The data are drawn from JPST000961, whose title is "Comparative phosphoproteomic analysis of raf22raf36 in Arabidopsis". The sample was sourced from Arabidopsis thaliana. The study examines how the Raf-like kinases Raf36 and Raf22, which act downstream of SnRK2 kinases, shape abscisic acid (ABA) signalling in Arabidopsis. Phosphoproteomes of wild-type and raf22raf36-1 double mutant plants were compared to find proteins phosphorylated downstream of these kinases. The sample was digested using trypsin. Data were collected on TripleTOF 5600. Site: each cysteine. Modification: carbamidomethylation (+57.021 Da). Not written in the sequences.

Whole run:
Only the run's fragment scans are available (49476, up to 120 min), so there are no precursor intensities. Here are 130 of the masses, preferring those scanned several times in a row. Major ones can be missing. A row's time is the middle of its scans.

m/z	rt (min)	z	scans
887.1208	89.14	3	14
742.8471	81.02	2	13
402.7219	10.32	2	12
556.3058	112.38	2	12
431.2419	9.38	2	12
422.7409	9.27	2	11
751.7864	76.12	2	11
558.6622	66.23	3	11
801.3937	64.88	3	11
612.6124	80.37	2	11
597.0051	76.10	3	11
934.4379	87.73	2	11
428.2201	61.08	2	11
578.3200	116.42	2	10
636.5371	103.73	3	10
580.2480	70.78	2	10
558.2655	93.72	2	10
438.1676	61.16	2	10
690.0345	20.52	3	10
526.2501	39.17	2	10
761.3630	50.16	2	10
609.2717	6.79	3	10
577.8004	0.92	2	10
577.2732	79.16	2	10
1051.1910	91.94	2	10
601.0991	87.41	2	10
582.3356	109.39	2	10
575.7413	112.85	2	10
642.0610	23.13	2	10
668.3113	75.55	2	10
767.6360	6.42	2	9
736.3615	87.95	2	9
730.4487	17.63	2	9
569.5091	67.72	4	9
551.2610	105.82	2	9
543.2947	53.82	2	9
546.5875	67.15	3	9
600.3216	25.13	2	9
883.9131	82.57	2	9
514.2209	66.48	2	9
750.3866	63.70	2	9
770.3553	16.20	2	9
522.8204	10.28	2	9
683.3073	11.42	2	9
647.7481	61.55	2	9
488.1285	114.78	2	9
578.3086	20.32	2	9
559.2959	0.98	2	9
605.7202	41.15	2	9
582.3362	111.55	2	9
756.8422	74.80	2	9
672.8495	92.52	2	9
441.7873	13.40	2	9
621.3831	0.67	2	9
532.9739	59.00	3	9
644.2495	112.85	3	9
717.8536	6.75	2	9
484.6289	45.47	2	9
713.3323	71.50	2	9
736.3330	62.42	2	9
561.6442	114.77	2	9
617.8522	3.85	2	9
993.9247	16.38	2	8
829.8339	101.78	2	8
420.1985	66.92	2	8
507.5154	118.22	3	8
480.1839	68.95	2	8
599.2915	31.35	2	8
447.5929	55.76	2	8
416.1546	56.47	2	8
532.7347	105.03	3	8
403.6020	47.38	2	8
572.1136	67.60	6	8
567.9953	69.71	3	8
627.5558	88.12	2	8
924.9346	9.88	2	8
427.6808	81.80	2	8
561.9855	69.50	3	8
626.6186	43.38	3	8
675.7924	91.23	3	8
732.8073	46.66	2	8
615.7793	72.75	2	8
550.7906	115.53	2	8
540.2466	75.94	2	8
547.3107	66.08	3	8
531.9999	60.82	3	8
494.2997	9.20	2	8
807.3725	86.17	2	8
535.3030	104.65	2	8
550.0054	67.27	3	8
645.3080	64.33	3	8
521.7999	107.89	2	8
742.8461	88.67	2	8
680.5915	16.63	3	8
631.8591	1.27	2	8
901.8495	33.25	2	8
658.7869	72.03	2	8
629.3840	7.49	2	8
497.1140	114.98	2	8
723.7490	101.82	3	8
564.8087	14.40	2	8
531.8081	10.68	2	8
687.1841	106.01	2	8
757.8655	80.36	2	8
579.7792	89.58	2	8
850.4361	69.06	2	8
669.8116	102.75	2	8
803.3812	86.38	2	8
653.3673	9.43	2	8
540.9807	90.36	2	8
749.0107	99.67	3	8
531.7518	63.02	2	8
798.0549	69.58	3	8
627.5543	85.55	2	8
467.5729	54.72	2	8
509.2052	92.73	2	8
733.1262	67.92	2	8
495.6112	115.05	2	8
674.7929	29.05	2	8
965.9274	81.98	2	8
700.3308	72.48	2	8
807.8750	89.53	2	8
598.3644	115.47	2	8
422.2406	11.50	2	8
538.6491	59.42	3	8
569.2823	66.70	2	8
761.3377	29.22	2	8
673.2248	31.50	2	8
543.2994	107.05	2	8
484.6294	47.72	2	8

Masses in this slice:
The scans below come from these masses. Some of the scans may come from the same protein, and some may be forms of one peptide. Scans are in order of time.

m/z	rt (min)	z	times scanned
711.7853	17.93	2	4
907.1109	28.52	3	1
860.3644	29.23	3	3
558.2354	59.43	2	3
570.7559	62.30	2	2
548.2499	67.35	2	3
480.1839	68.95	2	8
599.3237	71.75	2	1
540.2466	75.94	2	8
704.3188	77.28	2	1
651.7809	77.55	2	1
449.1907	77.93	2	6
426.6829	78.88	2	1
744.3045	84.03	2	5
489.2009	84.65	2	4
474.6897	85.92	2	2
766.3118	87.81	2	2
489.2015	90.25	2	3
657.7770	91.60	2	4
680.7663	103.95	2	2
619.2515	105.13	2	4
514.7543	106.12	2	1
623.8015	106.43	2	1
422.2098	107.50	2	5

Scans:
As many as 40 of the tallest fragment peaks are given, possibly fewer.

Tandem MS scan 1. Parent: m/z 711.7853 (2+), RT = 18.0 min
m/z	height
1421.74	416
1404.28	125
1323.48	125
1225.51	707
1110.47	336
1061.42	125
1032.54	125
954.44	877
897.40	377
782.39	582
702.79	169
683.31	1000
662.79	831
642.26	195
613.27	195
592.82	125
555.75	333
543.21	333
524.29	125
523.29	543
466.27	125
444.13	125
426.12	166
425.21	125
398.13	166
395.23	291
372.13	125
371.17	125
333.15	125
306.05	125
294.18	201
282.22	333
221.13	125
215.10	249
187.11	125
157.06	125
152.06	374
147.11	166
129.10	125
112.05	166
Ion assignments:
y1-H2O: 129.10
y1: 147.11
a2: 187.11
b2: 215.10
y2: 294.18
y3: 395.23
y4: 466.27
y5: 523.29
b6-H3PO4: 543.21
y11-H3PO4++: 555.75
y12-H3PO4++: 613.27
b7-H3PO4: 642.26
precursor-H3PO4++: 662.79
y6: 683.31
y7: 782.39
y8: 897.40
y9: 954.44
y11-H3PO4: 1110.47
y12-H3PO4: 1225.51
y12: 1323.48
Proposed peptides: {"VDS[Phospho]SGDVCGATFK": 0.50, "VDSS[Phospho]GDVCGATFK": 0.45}
Localization is not certain.
Source protein: DUF3700 domain-containing protein (At5g43830, A0A178U6D3)

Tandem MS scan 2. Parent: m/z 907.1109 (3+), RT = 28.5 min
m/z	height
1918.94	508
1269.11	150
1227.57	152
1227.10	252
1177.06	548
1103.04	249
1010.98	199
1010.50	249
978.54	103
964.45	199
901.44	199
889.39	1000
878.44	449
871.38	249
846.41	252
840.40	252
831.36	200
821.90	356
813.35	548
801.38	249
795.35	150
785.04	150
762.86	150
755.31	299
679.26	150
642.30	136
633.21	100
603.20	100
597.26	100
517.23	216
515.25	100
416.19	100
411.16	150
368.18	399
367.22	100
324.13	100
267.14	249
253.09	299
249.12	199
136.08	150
Ion assignments:
imm(Y): 136.08
y2-H2O: 249.12
b2: 253.09
y2: 267.14
b3: 324.13
y3: 368.18
b4: 411.16
y4: 515.25
y7: 801.38
b16++: 821.90
b17++: 878.44
precursor-NH3+++: 901.44
y8: 964.45
b19++: 1010.50
b21++: 1103.04
b23++: 1227.10
b24-NH3++: 1269.11
b18: 1918.94
Proposed peptides: {"DHASVQLNIGHLDANGLYTGQFTTF": 0.90}
Source protein: Small ribosomal subunit protein eS21z (RPS21B, Q9M337) (or a close relative)

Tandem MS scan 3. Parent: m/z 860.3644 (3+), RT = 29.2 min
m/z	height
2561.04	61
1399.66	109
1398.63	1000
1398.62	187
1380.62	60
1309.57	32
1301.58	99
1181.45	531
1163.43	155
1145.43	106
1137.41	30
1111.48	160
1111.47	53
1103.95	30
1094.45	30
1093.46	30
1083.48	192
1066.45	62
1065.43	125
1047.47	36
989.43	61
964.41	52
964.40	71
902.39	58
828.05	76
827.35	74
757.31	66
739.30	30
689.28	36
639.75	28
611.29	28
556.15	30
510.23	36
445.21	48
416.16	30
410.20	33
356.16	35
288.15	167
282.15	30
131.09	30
Ion assignments:
y3: 288.15
b4-H2O: 356.16
int QPPS: 410.20
b8-H3PO4: 757.31
y8: 902.39
y9: 989.43
b11-H3PO4: 1083.48
y20-H2O++: 1094.45
b11-H2O: 1163.43
b11: 1181.45
y12: 1301.58
y13-H2O: 1380.62
y13: 1398.63
Proposed peptides: {"SASQAENS[Phospho]PTQPPSQSNTDHFPTA": 0.65, "S[Phospho]ASQAENSPTQPPSQSNTDHFPTA": 0.15, "SAS[Phospho]QAENSPTQPPSQSNTDHFPTA": 0.05}
Localization is not certain.
Source protein: RING/FYVE/PHD zinc finger superfamily protein (At1g50620, Q9C6P8)

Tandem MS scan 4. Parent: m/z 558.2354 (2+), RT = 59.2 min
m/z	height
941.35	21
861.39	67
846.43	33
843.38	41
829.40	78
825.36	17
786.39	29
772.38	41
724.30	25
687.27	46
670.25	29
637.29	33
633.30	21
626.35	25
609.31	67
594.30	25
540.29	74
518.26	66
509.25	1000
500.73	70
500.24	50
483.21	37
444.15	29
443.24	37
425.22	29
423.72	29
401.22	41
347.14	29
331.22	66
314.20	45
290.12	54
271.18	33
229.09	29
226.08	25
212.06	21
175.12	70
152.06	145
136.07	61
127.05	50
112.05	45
Ion assignments:
imm(Y): 136.07
y1: 175.12
b3-NH3: 212.06
b3: 229.09
y2-NH3: 314.20
y2: 331.22
y7-H3PO4++: 423.72
y3-NH3: 443.24
precursor-H3PO4++: 509.25
y4-NH3: 540.29
y5-H3PO4: 626.35
b7-H3PO4: 687.27
y5: 724.30
b8-H3PO4: 843.38
y7-H3PO4: 846.43
b8: 941.35
Proposed peptides: {"GNGYS[Phospho]PERR": 0.99}
Source protein: Serine/arginine-rich splicing factor RS41 (RS41, P92966)

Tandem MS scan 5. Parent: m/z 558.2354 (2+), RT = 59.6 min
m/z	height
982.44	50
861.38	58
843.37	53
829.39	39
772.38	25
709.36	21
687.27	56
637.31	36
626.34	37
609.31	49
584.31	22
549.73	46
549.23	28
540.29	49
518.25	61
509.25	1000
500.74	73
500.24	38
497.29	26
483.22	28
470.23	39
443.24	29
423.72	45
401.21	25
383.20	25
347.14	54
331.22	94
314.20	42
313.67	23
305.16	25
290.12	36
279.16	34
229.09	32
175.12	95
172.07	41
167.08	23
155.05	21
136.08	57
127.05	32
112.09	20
Same precursor as scan 4 and at about the same time. Recurring here: that scan's b3, y1 and y2.
Ion assignments:
imm(R-NH3): 112.09
imm(Y): 136.08
b2: 172.07
y1: 175.12
b3: 229.09
y4++: 279.16
y5-H3PO4++: 313.67
y2-NH3: 314.20
y2: 331.22
int PER: 383.20
y7-H3PO4++: 423.72
y3-NH3: 443.24
precursor-H3PO4++: 509.25
y4-NH3: 540.29
precursor-H2O++: 549.23
precursor-NH3++: 549.73
y5-H3PO4: 626.34
b7-H3PO4: 687.27
b8-H3PO4: 843.37
Proposed peptides: {"GNGYS[Phospho]PERR": 0.99}
Source protein: Serine/arginine-rich splicing factor RS41 (RS41, P92966)

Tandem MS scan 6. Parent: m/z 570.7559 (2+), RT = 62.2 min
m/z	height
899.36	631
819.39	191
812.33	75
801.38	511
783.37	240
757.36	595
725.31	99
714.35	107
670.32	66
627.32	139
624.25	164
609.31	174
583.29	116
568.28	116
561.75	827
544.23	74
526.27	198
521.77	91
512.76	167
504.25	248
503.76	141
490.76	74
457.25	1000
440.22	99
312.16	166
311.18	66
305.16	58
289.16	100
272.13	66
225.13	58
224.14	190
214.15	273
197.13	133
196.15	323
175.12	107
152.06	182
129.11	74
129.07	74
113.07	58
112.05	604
Ion assignments:
y1: 175.12
a2: 214.15
b2-H2O: 224.14
b2-NH3: 225.13
y2-NH3: 272.13
y2: 289.16
b3-H2O: 311.18
b3-NH3: 312.16
y4-NH3: 440.22
y4: 457.25
precursor-H3PO4++: 521.77
y5-H3PO4: 526.27
precursor-H2O++: 561.75
y5: 624.25
y6-H3PO4: 627.32
y7-H3PO4: 714.35
y6: 725.31
y8-H3PO4: 801.38
y7: 812.33
y8: 899.36
Proposed peptides: {"QISSTS[Phospho]PANR": 0.99}
Source protein: Protein TIME FOR COFFEE (TIC, Q94KE2)

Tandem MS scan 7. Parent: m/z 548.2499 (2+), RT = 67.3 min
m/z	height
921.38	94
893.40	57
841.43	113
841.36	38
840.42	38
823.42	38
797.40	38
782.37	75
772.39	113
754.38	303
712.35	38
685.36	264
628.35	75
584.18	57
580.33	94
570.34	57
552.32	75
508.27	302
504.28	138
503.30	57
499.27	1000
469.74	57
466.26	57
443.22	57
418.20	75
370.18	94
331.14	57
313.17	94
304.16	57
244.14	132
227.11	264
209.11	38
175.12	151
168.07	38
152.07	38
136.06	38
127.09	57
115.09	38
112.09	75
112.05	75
Ion assignments:
imm(R-NH3): 112.09
y1: 175.12
b2-NH3: 227.11
b2: 244.14
y2: 304.16
b6-NH3++: 331.14
b4-H3PO4: 370.18
y3: 418.20
precursor-H3PO4++: 499.27
b6-H3PO4: 580.33
y6: 685.36
y7-H3PO4: 754.38
b8: 921.38
Proposed peptides: {"SRS[Phospho]GPLNER": 0.95}
Source protein: Plant cysteine oxidase 4 (PCO4, Q9SJI9)

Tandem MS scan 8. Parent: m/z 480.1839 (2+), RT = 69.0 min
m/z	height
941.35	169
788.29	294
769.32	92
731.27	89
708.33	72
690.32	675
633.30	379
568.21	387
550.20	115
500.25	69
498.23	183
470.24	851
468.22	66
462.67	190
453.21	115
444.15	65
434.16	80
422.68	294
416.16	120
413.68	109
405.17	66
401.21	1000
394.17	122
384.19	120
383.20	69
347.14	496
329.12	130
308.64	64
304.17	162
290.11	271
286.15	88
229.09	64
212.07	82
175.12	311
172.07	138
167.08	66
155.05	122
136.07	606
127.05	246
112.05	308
Against scan 4, this peptide measures about 156.10 Da lighter. The peaks in common include that scan's b3 and y1. Moved by the same mass: that scan's y5 to 568.21 (y4 here).
Ion assignments:
b2-NH3: 155.05
b2: 172.07
y1: 175.12
b3-NH3: 212.07
b3: 229.09
y2-H2O: 286.15
y2: 304.17
y3-H2O: 383.20
y3-NH3: 384.19
y3: 401.21
y4-H3PO4: 470.24
y4-H2O: 550.20
y4: 568.21
y5-H3PO4: 633.30
y6-H3PO4: 690.32
y5: 731.27
y6: 788.29
Proposed peptides: {"GNGYS[Phospho]PER": 0.99}
Source protein: Serine/arginine-rich splicing factor RS41 (RS41, P92966)

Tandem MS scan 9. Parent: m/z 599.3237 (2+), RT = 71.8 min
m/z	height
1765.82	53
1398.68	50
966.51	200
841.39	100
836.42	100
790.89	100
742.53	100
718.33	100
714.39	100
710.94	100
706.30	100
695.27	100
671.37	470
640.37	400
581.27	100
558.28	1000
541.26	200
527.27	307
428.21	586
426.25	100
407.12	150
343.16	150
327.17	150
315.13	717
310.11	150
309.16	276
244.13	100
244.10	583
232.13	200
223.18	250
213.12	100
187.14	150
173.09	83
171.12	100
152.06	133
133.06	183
Ion assignments:
y2: 232.13
b2: 244.10
int PTQ-H2O: 309.16
b3: 315.13
int PTQ: 327.17
y3-NH3: 343.16
b4: 428.21
b5: 527.27
y5-NH3: 541.26
y5: 558.28
b6: 640.37
y6: 671.37
b9: 966.51
Proposed peptides: {"NEAIVIPTQVN": 0.99}
Source protein: Presequence protease 1, chloroplastic/mitochondrial (PREP1, Q9LJL3) (or a close relative)

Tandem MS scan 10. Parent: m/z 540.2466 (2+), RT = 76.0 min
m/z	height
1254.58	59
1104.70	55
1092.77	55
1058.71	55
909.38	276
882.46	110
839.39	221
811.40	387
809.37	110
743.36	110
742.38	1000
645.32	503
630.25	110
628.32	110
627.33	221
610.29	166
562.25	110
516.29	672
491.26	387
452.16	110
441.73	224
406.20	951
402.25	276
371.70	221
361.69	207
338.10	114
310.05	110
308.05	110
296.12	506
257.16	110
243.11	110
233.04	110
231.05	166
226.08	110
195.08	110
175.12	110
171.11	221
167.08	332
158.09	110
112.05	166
Ion assignments:
y1-NH3: 158.09
b2: 171.11
y1: 175.12
int NGA: 243.11
y2-NH3: 257.16
y7++: 371.70
y4: 402.25
y8-H3PO4++: 406.20
y9-H3PO4++: 441.73
precursor-H3PO4++: 491.26
y5: 516.29
y6-H2O: 627.33
y6-NH3: 628.32
y6: 645.32
y7: 742.38
y8-H3PO4: 811.40
y8: 909.38
Proposed peptides: {"VAS[Phospho]PENGAVR": 0.99}
Source protein: Serine/arginine-rich splicing factor RS41 (RS41, P92966)

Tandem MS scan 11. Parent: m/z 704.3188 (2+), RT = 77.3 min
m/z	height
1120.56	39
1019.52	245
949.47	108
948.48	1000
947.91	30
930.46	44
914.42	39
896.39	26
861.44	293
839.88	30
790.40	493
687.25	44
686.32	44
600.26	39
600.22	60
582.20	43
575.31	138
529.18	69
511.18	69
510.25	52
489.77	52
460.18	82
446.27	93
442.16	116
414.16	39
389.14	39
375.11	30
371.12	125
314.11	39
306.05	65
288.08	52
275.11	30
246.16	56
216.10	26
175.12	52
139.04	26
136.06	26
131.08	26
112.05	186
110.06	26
Ion assignments:
y1: 175.12
int SQ: 216.10
y2: 246.16
b3: 288.08
b4-H2O: 371.12
b5-H2O: 442.16
y4: 446.27
b6-H2O: 529.18
y5: 575.31
b7-H2O: 600.22
b8-H2O: 687.25
y7: 790.40
y8: 861.44
y9-H2O: 930.46
y9: 948.48
y10: 1019.52
y11: 1120.56
Proposed peptides: {"DGDTASASQETVAR": 0.99}
Source protein: 26S proteasome non-ATPase regulatory subunit 4 homolog (RPN10, P55034)

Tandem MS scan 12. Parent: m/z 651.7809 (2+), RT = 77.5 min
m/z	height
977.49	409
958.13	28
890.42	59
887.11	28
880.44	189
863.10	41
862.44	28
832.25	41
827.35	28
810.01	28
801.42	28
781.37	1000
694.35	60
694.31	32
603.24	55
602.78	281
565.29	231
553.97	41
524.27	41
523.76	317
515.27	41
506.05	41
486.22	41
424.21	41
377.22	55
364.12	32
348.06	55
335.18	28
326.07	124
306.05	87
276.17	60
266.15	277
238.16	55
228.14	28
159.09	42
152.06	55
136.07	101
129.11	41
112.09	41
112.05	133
Ion assignments:
y2: 276.17
b3: 326.07
int S[Phospho]PV: 364.12
y3: 377.22
y10-H3PO4++: 523.76
y5: 565.29
precursor-H3PO4++: 602.78
y7: 781.37
y8-H2O: 862.44
y8: 880.44
y9: 977.49
Proposed peptides: {"SAS[Phospho]PVSESTTTR": 0.95}
Source protein: Protein PAT1 homolog 2 (PAT1H2, Q94C98)

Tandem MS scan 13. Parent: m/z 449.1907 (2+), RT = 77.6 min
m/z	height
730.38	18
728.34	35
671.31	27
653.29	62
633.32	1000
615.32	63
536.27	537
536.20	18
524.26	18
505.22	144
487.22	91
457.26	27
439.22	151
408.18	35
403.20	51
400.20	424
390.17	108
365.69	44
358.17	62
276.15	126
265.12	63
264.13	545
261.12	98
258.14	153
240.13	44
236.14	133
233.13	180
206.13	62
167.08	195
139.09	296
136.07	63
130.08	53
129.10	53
Ion assignments:
y1-NH3: 130.08
b2-H3PO4: 167.08
y2-H2O: 258.14
b3-H3PO4: 264.13
y2: 276.15
int PPY: 358.17
y6++: 365.69
int PYE: 390.17
precursor-H3PO4++: 400.20
y3: 439.22
y4: 536.27
y5-H2O: 615.32
y5: 633.32
b6-H3PO4: 653.29
y6: 730.38
Proposed peptides: {"S[Phospho]PPPYEK": 0.99}
Source protein: Serine/arginine-rich splicing factor RS41 (RS41, P92966)

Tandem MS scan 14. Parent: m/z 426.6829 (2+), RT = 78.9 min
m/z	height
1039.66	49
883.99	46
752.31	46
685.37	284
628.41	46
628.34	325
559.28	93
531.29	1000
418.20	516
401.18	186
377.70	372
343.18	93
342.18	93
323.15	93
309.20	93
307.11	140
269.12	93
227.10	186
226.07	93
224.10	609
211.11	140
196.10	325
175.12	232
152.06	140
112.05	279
Ion assignments:
y1: 175.12
b3-H3PO4: 224.10
y3-NH3: 401.18
y3: 418.20
y4: 531.29
y5: 628.34
Proposed peptides: {"S[Phospho]GPLNER": 0.99}
Source protein: Plant cysteine oxidase 4 (PCO4, Q9SJI9)

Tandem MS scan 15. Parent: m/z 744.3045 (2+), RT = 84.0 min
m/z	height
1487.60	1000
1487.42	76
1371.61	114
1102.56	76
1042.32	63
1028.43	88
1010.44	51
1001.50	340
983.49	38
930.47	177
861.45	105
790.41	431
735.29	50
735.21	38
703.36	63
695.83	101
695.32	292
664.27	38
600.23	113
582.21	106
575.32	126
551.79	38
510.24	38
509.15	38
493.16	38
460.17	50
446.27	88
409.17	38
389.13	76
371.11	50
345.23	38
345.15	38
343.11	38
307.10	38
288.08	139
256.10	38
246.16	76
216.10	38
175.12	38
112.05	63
Relative to scan 11, this peptide measures about 79.97 Da heavier. Shared peaks include scan 11's b3, y2, y4, y5, y7 and y8. Shifted by that mass: scan 11's y9 to 1028.43.
Ion assignments:
int SQ: 216.10
y2: 246.16
b3: 288.08
y3: 345.23
b4-H2O: 371.11
b4: 389.13
y4: 446.27
b5: 460.17
y5: 575.32
b7-H3PO4: 600.23
precursor-H3PO4++: 695.32
y6: 703.36
precursor-H2O++: 735.29
y7: 790.41
y8: 861.45
y9-H3PO4: 930.47
y10-H3PO4: 1001.50
y9-H2O: 1010.44
y9: 1028.43
b10: 1042.32
y11-H3PO4: 1102.56
precursor: 1487.60
Proposed peptides: {"DGDTAS[Phospho]ASQETVAR": 0.99}
Source protein: 26S proteasome non-ATPase regulatory subunit 4 homolog (RPN10, P55034)

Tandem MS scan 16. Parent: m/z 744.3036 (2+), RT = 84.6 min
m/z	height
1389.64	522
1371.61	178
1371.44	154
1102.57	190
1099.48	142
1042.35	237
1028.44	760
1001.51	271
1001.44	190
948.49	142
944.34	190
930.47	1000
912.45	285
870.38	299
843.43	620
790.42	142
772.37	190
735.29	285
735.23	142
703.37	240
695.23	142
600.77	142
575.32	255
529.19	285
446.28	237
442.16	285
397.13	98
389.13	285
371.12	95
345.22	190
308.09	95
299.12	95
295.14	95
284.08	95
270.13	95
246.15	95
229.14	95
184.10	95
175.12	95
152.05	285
The same precursor as scan 15. A modification may sit on another residue here, which would move the fragments between the two sites. Recurring here: that scan's b4, b10, y2, y3, y4, y5, y6 and y9.
Ion assignments:
y1: 175.12
y2: 246.15
y3: 345.22
b4-H2O: 371.12
b4: 389.13
b5-H2O: 442.16
y4: 446.28
b6-H2O: 529.19
y5: 575.32
y11++: 600.77
y6: 703.37
precursor-H2O++: 735.29
y8-H3PO4: 843.43
y7: 870.38
y9-H3PO4: 930.47
b10-H3PO4: 944.34
y10-H3PO4: 1001.51
y9: 1028.44
b10: 1042.35
y10: 1099.48
Proposed peptides: {"DGDTASAS[Phospho]QETVAR": 0.99}
Source protein: 26S proteasome non-ATPase regulatory subunit 4 homolog (RPN10, P55034)

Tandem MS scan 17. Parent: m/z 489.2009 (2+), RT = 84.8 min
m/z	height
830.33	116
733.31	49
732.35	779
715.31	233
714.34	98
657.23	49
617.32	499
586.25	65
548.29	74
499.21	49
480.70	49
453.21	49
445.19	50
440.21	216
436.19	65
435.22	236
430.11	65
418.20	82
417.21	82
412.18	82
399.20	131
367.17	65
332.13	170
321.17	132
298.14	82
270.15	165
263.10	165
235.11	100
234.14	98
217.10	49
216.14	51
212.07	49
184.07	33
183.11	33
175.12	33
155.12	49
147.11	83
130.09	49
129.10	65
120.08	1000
Ion assignments:
imm(F): 120.08
y1-H2O: 129.10
y1: 147.11
y2-H2O: 216.14
y2: 234.14
a2: 235.11
b2: 263.10
y3: 321.17
b3-H3PO4: 332.13
y4-H2O: 417.21
y4-NH3: 418.20
b3: 430.11
y4: 435.22
precursor-H3PO4++: 440.21
y5: 548.29
y6-H3PO4: 617.32
b5: 657.23
y6: 715.31
y7-H3PO4: 732.35
b7-H3PO4: 733.31
y7: 830.33
Proposed peptides: {"FDS[Phospho]INSSK": 0.99}
Source protein: Calcium-binding EF hand family protein (ATEH1, Q9LM78)

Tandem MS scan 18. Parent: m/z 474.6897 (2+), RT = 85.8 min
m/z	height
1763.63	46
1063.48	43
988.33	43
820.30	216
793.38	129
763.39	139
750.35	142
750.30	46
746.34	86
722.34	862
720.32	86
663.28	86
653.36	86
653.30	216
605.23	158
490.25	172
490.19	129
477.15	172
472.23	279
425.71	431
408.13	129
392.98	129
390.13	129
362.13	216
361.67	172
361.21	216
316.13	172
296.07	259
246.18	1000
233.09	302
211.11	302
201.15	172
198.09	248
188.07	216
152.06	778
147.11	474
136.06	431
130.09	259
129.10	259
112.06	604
Ion assignments:
y1-H2O: 129.10
y1-NH3: 130.09
y1: 147.11
b3-H3PO4: 198.09
y2: 246.18
b3: 296.07
y3: 361.21
y6-H3PO4++: 361.67
y4-H2O: 472.23
b5-H3PO4: 490.19
y4: 490.25
y6-H3PO4: 722.34
y7-H3PO4: 793.38
Proposed peptides: {"GAS[Phospho]YEDVK": 0.99}
Source protein: Glyceraldehyde-3-phosphate dehydrogenase GAPCP1, chloroplastic (GAPCP1, Q9SAJ6)

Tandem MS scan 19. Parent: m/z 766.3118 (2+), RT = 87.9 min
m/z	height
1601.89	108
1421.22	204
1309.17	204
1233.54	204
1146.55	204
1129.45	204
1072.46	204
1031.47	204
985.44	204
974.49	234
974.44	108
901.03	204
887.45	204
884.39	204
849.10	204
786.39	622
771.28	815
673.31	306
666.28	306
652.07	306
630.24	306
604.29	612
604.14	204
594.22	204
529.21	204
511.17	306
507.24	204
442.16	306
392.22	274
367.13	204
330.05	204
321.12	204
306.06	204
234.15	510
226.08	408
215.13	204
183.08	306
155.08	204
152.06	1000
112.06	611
Ion assignments:
b2-H2O: 183.08
y2: 234.15
y4: 392.22
b5-H2O: 442.16
y5: 507.24
b6-H2O: 529.21
y6: 604.29
b7-H2O: 630.24
y13++: 666.28
y7-H3PO4: 673.31
y7: 771.28
y8-H3PO4: 786.39
y8: 884.39
y9-H3PO4: 887.45
y10-H3PO4: 974.49
y9: 985.44
y10: 1072.46
b12-H3PO4: 1129.45
y12-H3PO4: 1146.55
y13-H3PO4: 1233.54
Proposed peptides: {"EASDGSTLS[Phospho]PDSASK": 0.98}
Source protein: Microtubule-associated protein TORTIFOLIA1 (TOR1, Q9T041)

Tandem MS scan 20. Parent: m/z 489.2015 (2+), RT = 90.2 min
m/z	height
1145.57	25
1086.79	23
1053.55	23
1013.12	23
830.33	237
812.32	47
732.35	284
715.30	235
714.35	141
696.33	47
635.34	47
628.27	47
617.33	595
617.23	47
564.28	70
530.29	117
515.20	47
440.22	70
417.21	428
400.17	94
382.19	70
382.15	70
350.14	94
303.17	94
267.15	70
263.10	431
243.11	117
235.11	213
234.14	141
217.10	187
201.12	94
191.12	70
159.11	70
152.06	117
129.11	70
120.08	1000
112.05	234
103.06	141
Same precursor as scan 17, but 6 min later. A modification may sit on another residue here, which would move the fragments between the two sites. The peaks in common include that scan's b2, y2, y6 and y7.
Ion assignments:
imm(F): 120.08
y2: 234.14
a2: 235.11
b2: 263.10
y3-H3PO4: 303.17
b3: 350.14
y4-H3PO4: 417.21
y5-H3PO4: 530.29
y6-H3PO4: 617.33
y5: 628.27
y6: 715.30
y7-H3PO4: 732.35
y7-H2O: 812.32
y7: 830.33
Proposed peptides: {"FDSINS[Phospho]SK": 0.90, "FDSINSS[Phospho]K": 0.05}
Localization is not certain.
Source protein: Calcium-binding EF hand family protein (ATEH1, Q9LM78)

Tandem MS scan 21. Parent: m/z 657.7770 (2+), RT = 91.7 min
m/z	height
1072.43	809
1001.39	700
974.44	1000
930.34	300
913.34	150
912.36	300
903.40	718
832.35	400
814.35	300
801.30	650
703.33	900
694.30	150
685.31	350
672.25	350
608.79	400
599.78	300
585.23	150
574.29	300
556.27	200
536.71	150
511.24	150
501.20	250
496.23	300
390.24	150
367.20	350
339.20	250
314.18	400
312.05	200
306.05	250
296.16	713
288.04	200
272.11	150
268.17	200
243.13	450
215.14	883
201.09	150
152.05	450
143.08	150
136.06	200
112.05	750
Ion assignments:
int AA: 143.08
int AE: 201.09
a2: 215.14
b2: 243.13
b3-H2O: 296.16
b4-H2O: 367.20
b5-H2O: 496.23
y9++: 501.20
y10++: 536.71
y6-H3PO4: 574.29
y5: 585.23
precursor-H3PO4++: 608.79
y6: 672.25
y7-H3PO4: 703.33
y7: 801.30
y8-H3PO4: 832.35
y9-H3PO4: 903.40
y8-NH3: 913.34
y8: 930.34
y10-H3PO4: 974.44
y9: 1001.39
y10: 1072.43
Proposed peptides: {"ELAAEESDGS[Phospho]VK": 0.75, "ELAAEES[Phospho]DGSVK": 0.20}
Localization is not certain.
Source protein: Acetyl-coenzyme A carboxylase carboxyl transferase subunit alpha, chloroplastic (CAC3, Q9LD43)

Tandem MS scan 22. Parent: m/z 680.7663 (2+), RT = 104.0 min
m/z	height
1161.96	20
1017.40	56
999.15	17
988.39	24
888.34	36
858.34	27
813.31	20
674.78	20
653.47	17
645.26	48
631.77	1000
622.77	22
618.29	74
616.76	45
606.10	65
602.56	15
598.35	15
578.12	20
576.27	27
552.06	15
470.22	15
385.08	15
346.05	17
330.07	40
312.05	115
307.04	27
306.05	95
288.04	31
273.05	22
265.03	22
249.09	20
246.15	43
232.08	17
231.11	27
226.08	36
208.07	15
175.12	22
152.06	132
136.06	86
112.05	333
Ion assignments: -
Proposed peptides: unidentified

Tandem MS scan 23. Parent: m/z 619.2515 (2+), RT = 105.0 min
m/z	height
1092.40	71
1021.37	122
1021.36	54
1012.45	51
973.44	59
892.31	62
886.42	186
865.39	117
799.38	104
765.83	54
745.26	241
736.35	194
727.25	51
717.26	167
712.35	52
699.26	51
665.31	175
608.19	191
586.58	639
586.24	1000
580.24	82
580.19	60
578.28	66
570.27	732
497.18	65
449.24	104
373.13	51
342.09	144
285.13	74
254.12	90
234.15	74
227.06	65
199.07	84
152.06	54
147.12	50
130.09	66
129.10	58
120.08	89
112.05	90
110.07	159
Ion assignments:
y1-H2O: 129.10
y1-NH3: 130.09
b3-H3PO4: 254.12
precursor-H3PO4++: 570.27
y6: 712.35
b8-H3PO4: 717.26
y7: 799.38
y8: 886.42
y9: 973.44
Proposed peptides: {"S[Phospho]PSSSSSDYIK": 0.99}
Source protein: Sorting nexin 2A (SNX2A, Q8L5Z7)

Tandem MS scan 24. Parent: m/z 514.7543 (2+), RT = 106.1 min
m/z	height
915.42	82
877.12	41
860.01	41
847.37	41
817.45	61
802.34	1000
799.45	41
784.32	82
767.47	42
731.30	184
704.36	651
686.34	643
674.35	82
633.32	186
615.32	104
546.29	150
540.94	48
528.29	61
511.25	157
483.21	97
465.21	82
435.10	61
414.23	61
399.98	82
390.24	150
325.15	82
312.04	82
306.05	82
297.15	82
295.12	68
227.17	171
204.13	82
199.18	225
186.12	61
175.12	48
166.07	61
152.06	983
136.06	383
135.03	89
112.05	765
Ion assignments:
y2-H2O: 186.12
a2: 199.18
y2: 204.13
b2: 227.17
y4: 390.24
y6-H3PO4: 546.29
y7-H3PO4: 633.32
y8-H3PO4: 704.36
y7: 731.30
y8-H2O: 784.32
y8: 802.34
y9-H3PO4: 817.45
y9: 915.42
Proposed peptides: {"LLASS[Phospho]SSVGK": 0.45, "LLASSS[Phospho]SVGK": 0.45, "LLASSSS[Phospho]VGK": 0.05, "LLAS[Phospho]SSSVGK": 0.05}
Localization is not certain.
Source protein: Polyadenylate-binding protein-interacting protein 7 (CID7, O64843)

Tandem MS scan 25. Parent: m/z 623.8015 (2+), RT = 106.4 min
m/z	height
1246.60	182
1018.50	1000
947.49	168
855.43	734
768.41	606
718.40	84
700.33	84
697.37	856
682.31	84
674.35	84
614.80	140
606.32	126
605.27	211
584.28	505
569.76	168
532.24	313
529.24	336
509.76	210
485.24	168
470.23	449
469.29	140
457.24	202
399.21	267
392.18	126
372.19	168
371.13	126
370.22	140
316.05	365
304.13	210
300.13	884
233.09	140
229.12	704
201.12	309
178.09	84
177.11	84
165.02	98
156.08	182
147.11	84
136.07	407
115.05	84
Ion assignments:
imm(Y): 136.07
y1: 156.08
a2: 201.12
b2: 229.12
y3: 300.13
int NAVS: 372.19
b3: 392.18
y4: 399.21
y5: 470.23
y10++: 509.76
b5-H2O: 532.24
y6: 584.28
precursor-H2O++: 614.80
y7: 697.37
y8: 768.41
y9: 855.43
b9: 947.49
y10: 1018.50
Proposed peptides: {"DIYSALNAVSGH": 0.90}
Source protein: Photosystem II repair protein PSB27-H1, chloroplastic (PSB27-1, Q9LR64)

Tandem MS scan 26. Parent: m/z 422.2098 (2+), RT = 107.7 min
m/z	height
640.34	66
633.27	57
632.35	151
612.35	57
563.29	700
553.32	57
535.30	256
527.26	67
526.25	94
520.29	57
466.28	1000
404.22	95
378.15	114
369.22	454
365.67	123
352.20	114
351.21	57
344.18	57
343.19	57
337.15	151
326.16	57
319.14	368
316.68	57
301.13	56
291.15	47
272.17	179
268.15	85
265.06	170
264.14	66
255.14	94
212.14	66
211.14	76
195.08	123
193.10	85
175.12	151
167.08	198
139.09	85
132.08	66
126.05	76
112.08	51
Ion assignments:
y1: 175.12
b2: 211.14
y2-NH3: 255.14
int PS[Phospho]: 265.06
y5-H3PO4++: 268.15
y2: 272.17
y6-H3PO4++: 316.68
y3-H2O: 351.21
y3-NH3: 352.20
y6++: 365.67
y3: 369.22
b3: 378.15
y4: 466.28
y5-H3PO4: 535.30
y6-H3PO4: 632.35
y5: 633.27
Proposed peptides: {"LPS[Phospho]PPPR": 0.99}
Source protein: SRM102 (srm102, Q9FYB2)

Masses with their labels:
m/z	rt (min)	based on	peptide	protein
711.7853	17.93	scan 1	VDS[Phospho]SGDVCGATFK (site uncertain)	DUF3700 domain-containing protein (A0A178U6D3)
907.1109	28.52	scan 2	DHASVQLNIGHLDANGLYTGQFTTF	RPS21B (or a close relative)
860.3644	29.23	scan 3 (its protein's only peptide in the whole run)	SASQAENS[Phospho]PTQPPSQSNTDHFPTA (site uncertain)	RING/FYVE/PHD zinc finger superfamily protein (Q9C6P8) (rests on one peptide)
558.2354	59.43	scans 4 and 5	GNGYS[Phospho]PERR	RS41
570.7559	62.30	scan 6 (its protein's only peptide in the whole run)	QISSTS[Phospho]PANR	TIC (rests on one peptide)
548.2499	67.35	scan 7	SRS[Phospho]GPLNER	PCO4
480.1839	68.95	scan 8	GNGYS[Phospho]PER	RS41
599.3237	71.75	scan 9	NEAIVIPTQVN	PREP1 (or a close relative)
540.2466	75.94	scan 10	VAS[Phospho]PENGAVR	RS41
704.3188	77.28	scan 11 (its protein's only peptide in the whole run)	DGDTASASQETVAR	RPN10 (rests on one peptide)
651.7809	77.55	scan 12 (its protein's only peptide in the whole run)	SAS[Phospho]PVSESTTTR	PAT1H2 (rests on one peptide)
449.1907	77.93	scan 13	S[Phospho]PPPYEK	RS41
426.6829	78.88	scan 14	S[Phospho]GPLNER	PCO4
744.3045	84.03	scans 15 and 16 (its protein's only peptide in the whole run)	DGDTAS[Phospho]ASQETVAR	RPN10 (rests on one peptide)
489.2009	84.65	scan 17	FDS[Phospho]INSSK	ATEH1
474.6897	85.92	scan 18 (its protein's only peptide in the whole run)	GAS[Phospho]YEDVK	GAPCP1 (rests on one peptide)
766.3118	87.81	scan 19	EASDGSTLS[Phospho]PDSASK	TOR1
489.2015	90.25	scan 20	FDSINS[Phospho]SK (site uncertain)	ATEH1
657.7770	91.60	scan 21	ELAAEESDGS[Phospho]VK (site uncertain)	CAC3
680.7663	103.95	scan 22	not assigned	-
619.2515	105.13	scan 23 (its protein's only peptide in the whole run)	S[Phospho]PSSSSSDYIK	SNX2A (rests on one peptide)
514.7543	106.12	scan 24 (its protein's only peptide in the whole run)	LLASS[Phospho]SSVGK (site uncertain)	CID7 (rests on one peptide)
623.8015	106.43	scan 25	DIYSALNAVSGH	PSB27-1
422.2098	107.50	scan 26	LPS[Phospho]PPPR	srm102

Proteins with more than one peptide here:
- Scans 4, 5, 8, 10 and 13: 4 peptides of Serine/arginine-rich splicing factor RS41 (RS41, P92966). These scans cover residues 173-181, 252-261 and 274-280 of its 356 residues.
- Scans 7 and 14: 2 peptides of Plant cysteine oxidase 4 (PCO4, Q9SJI9). These scans cover residues 53-61 of its 241 residues.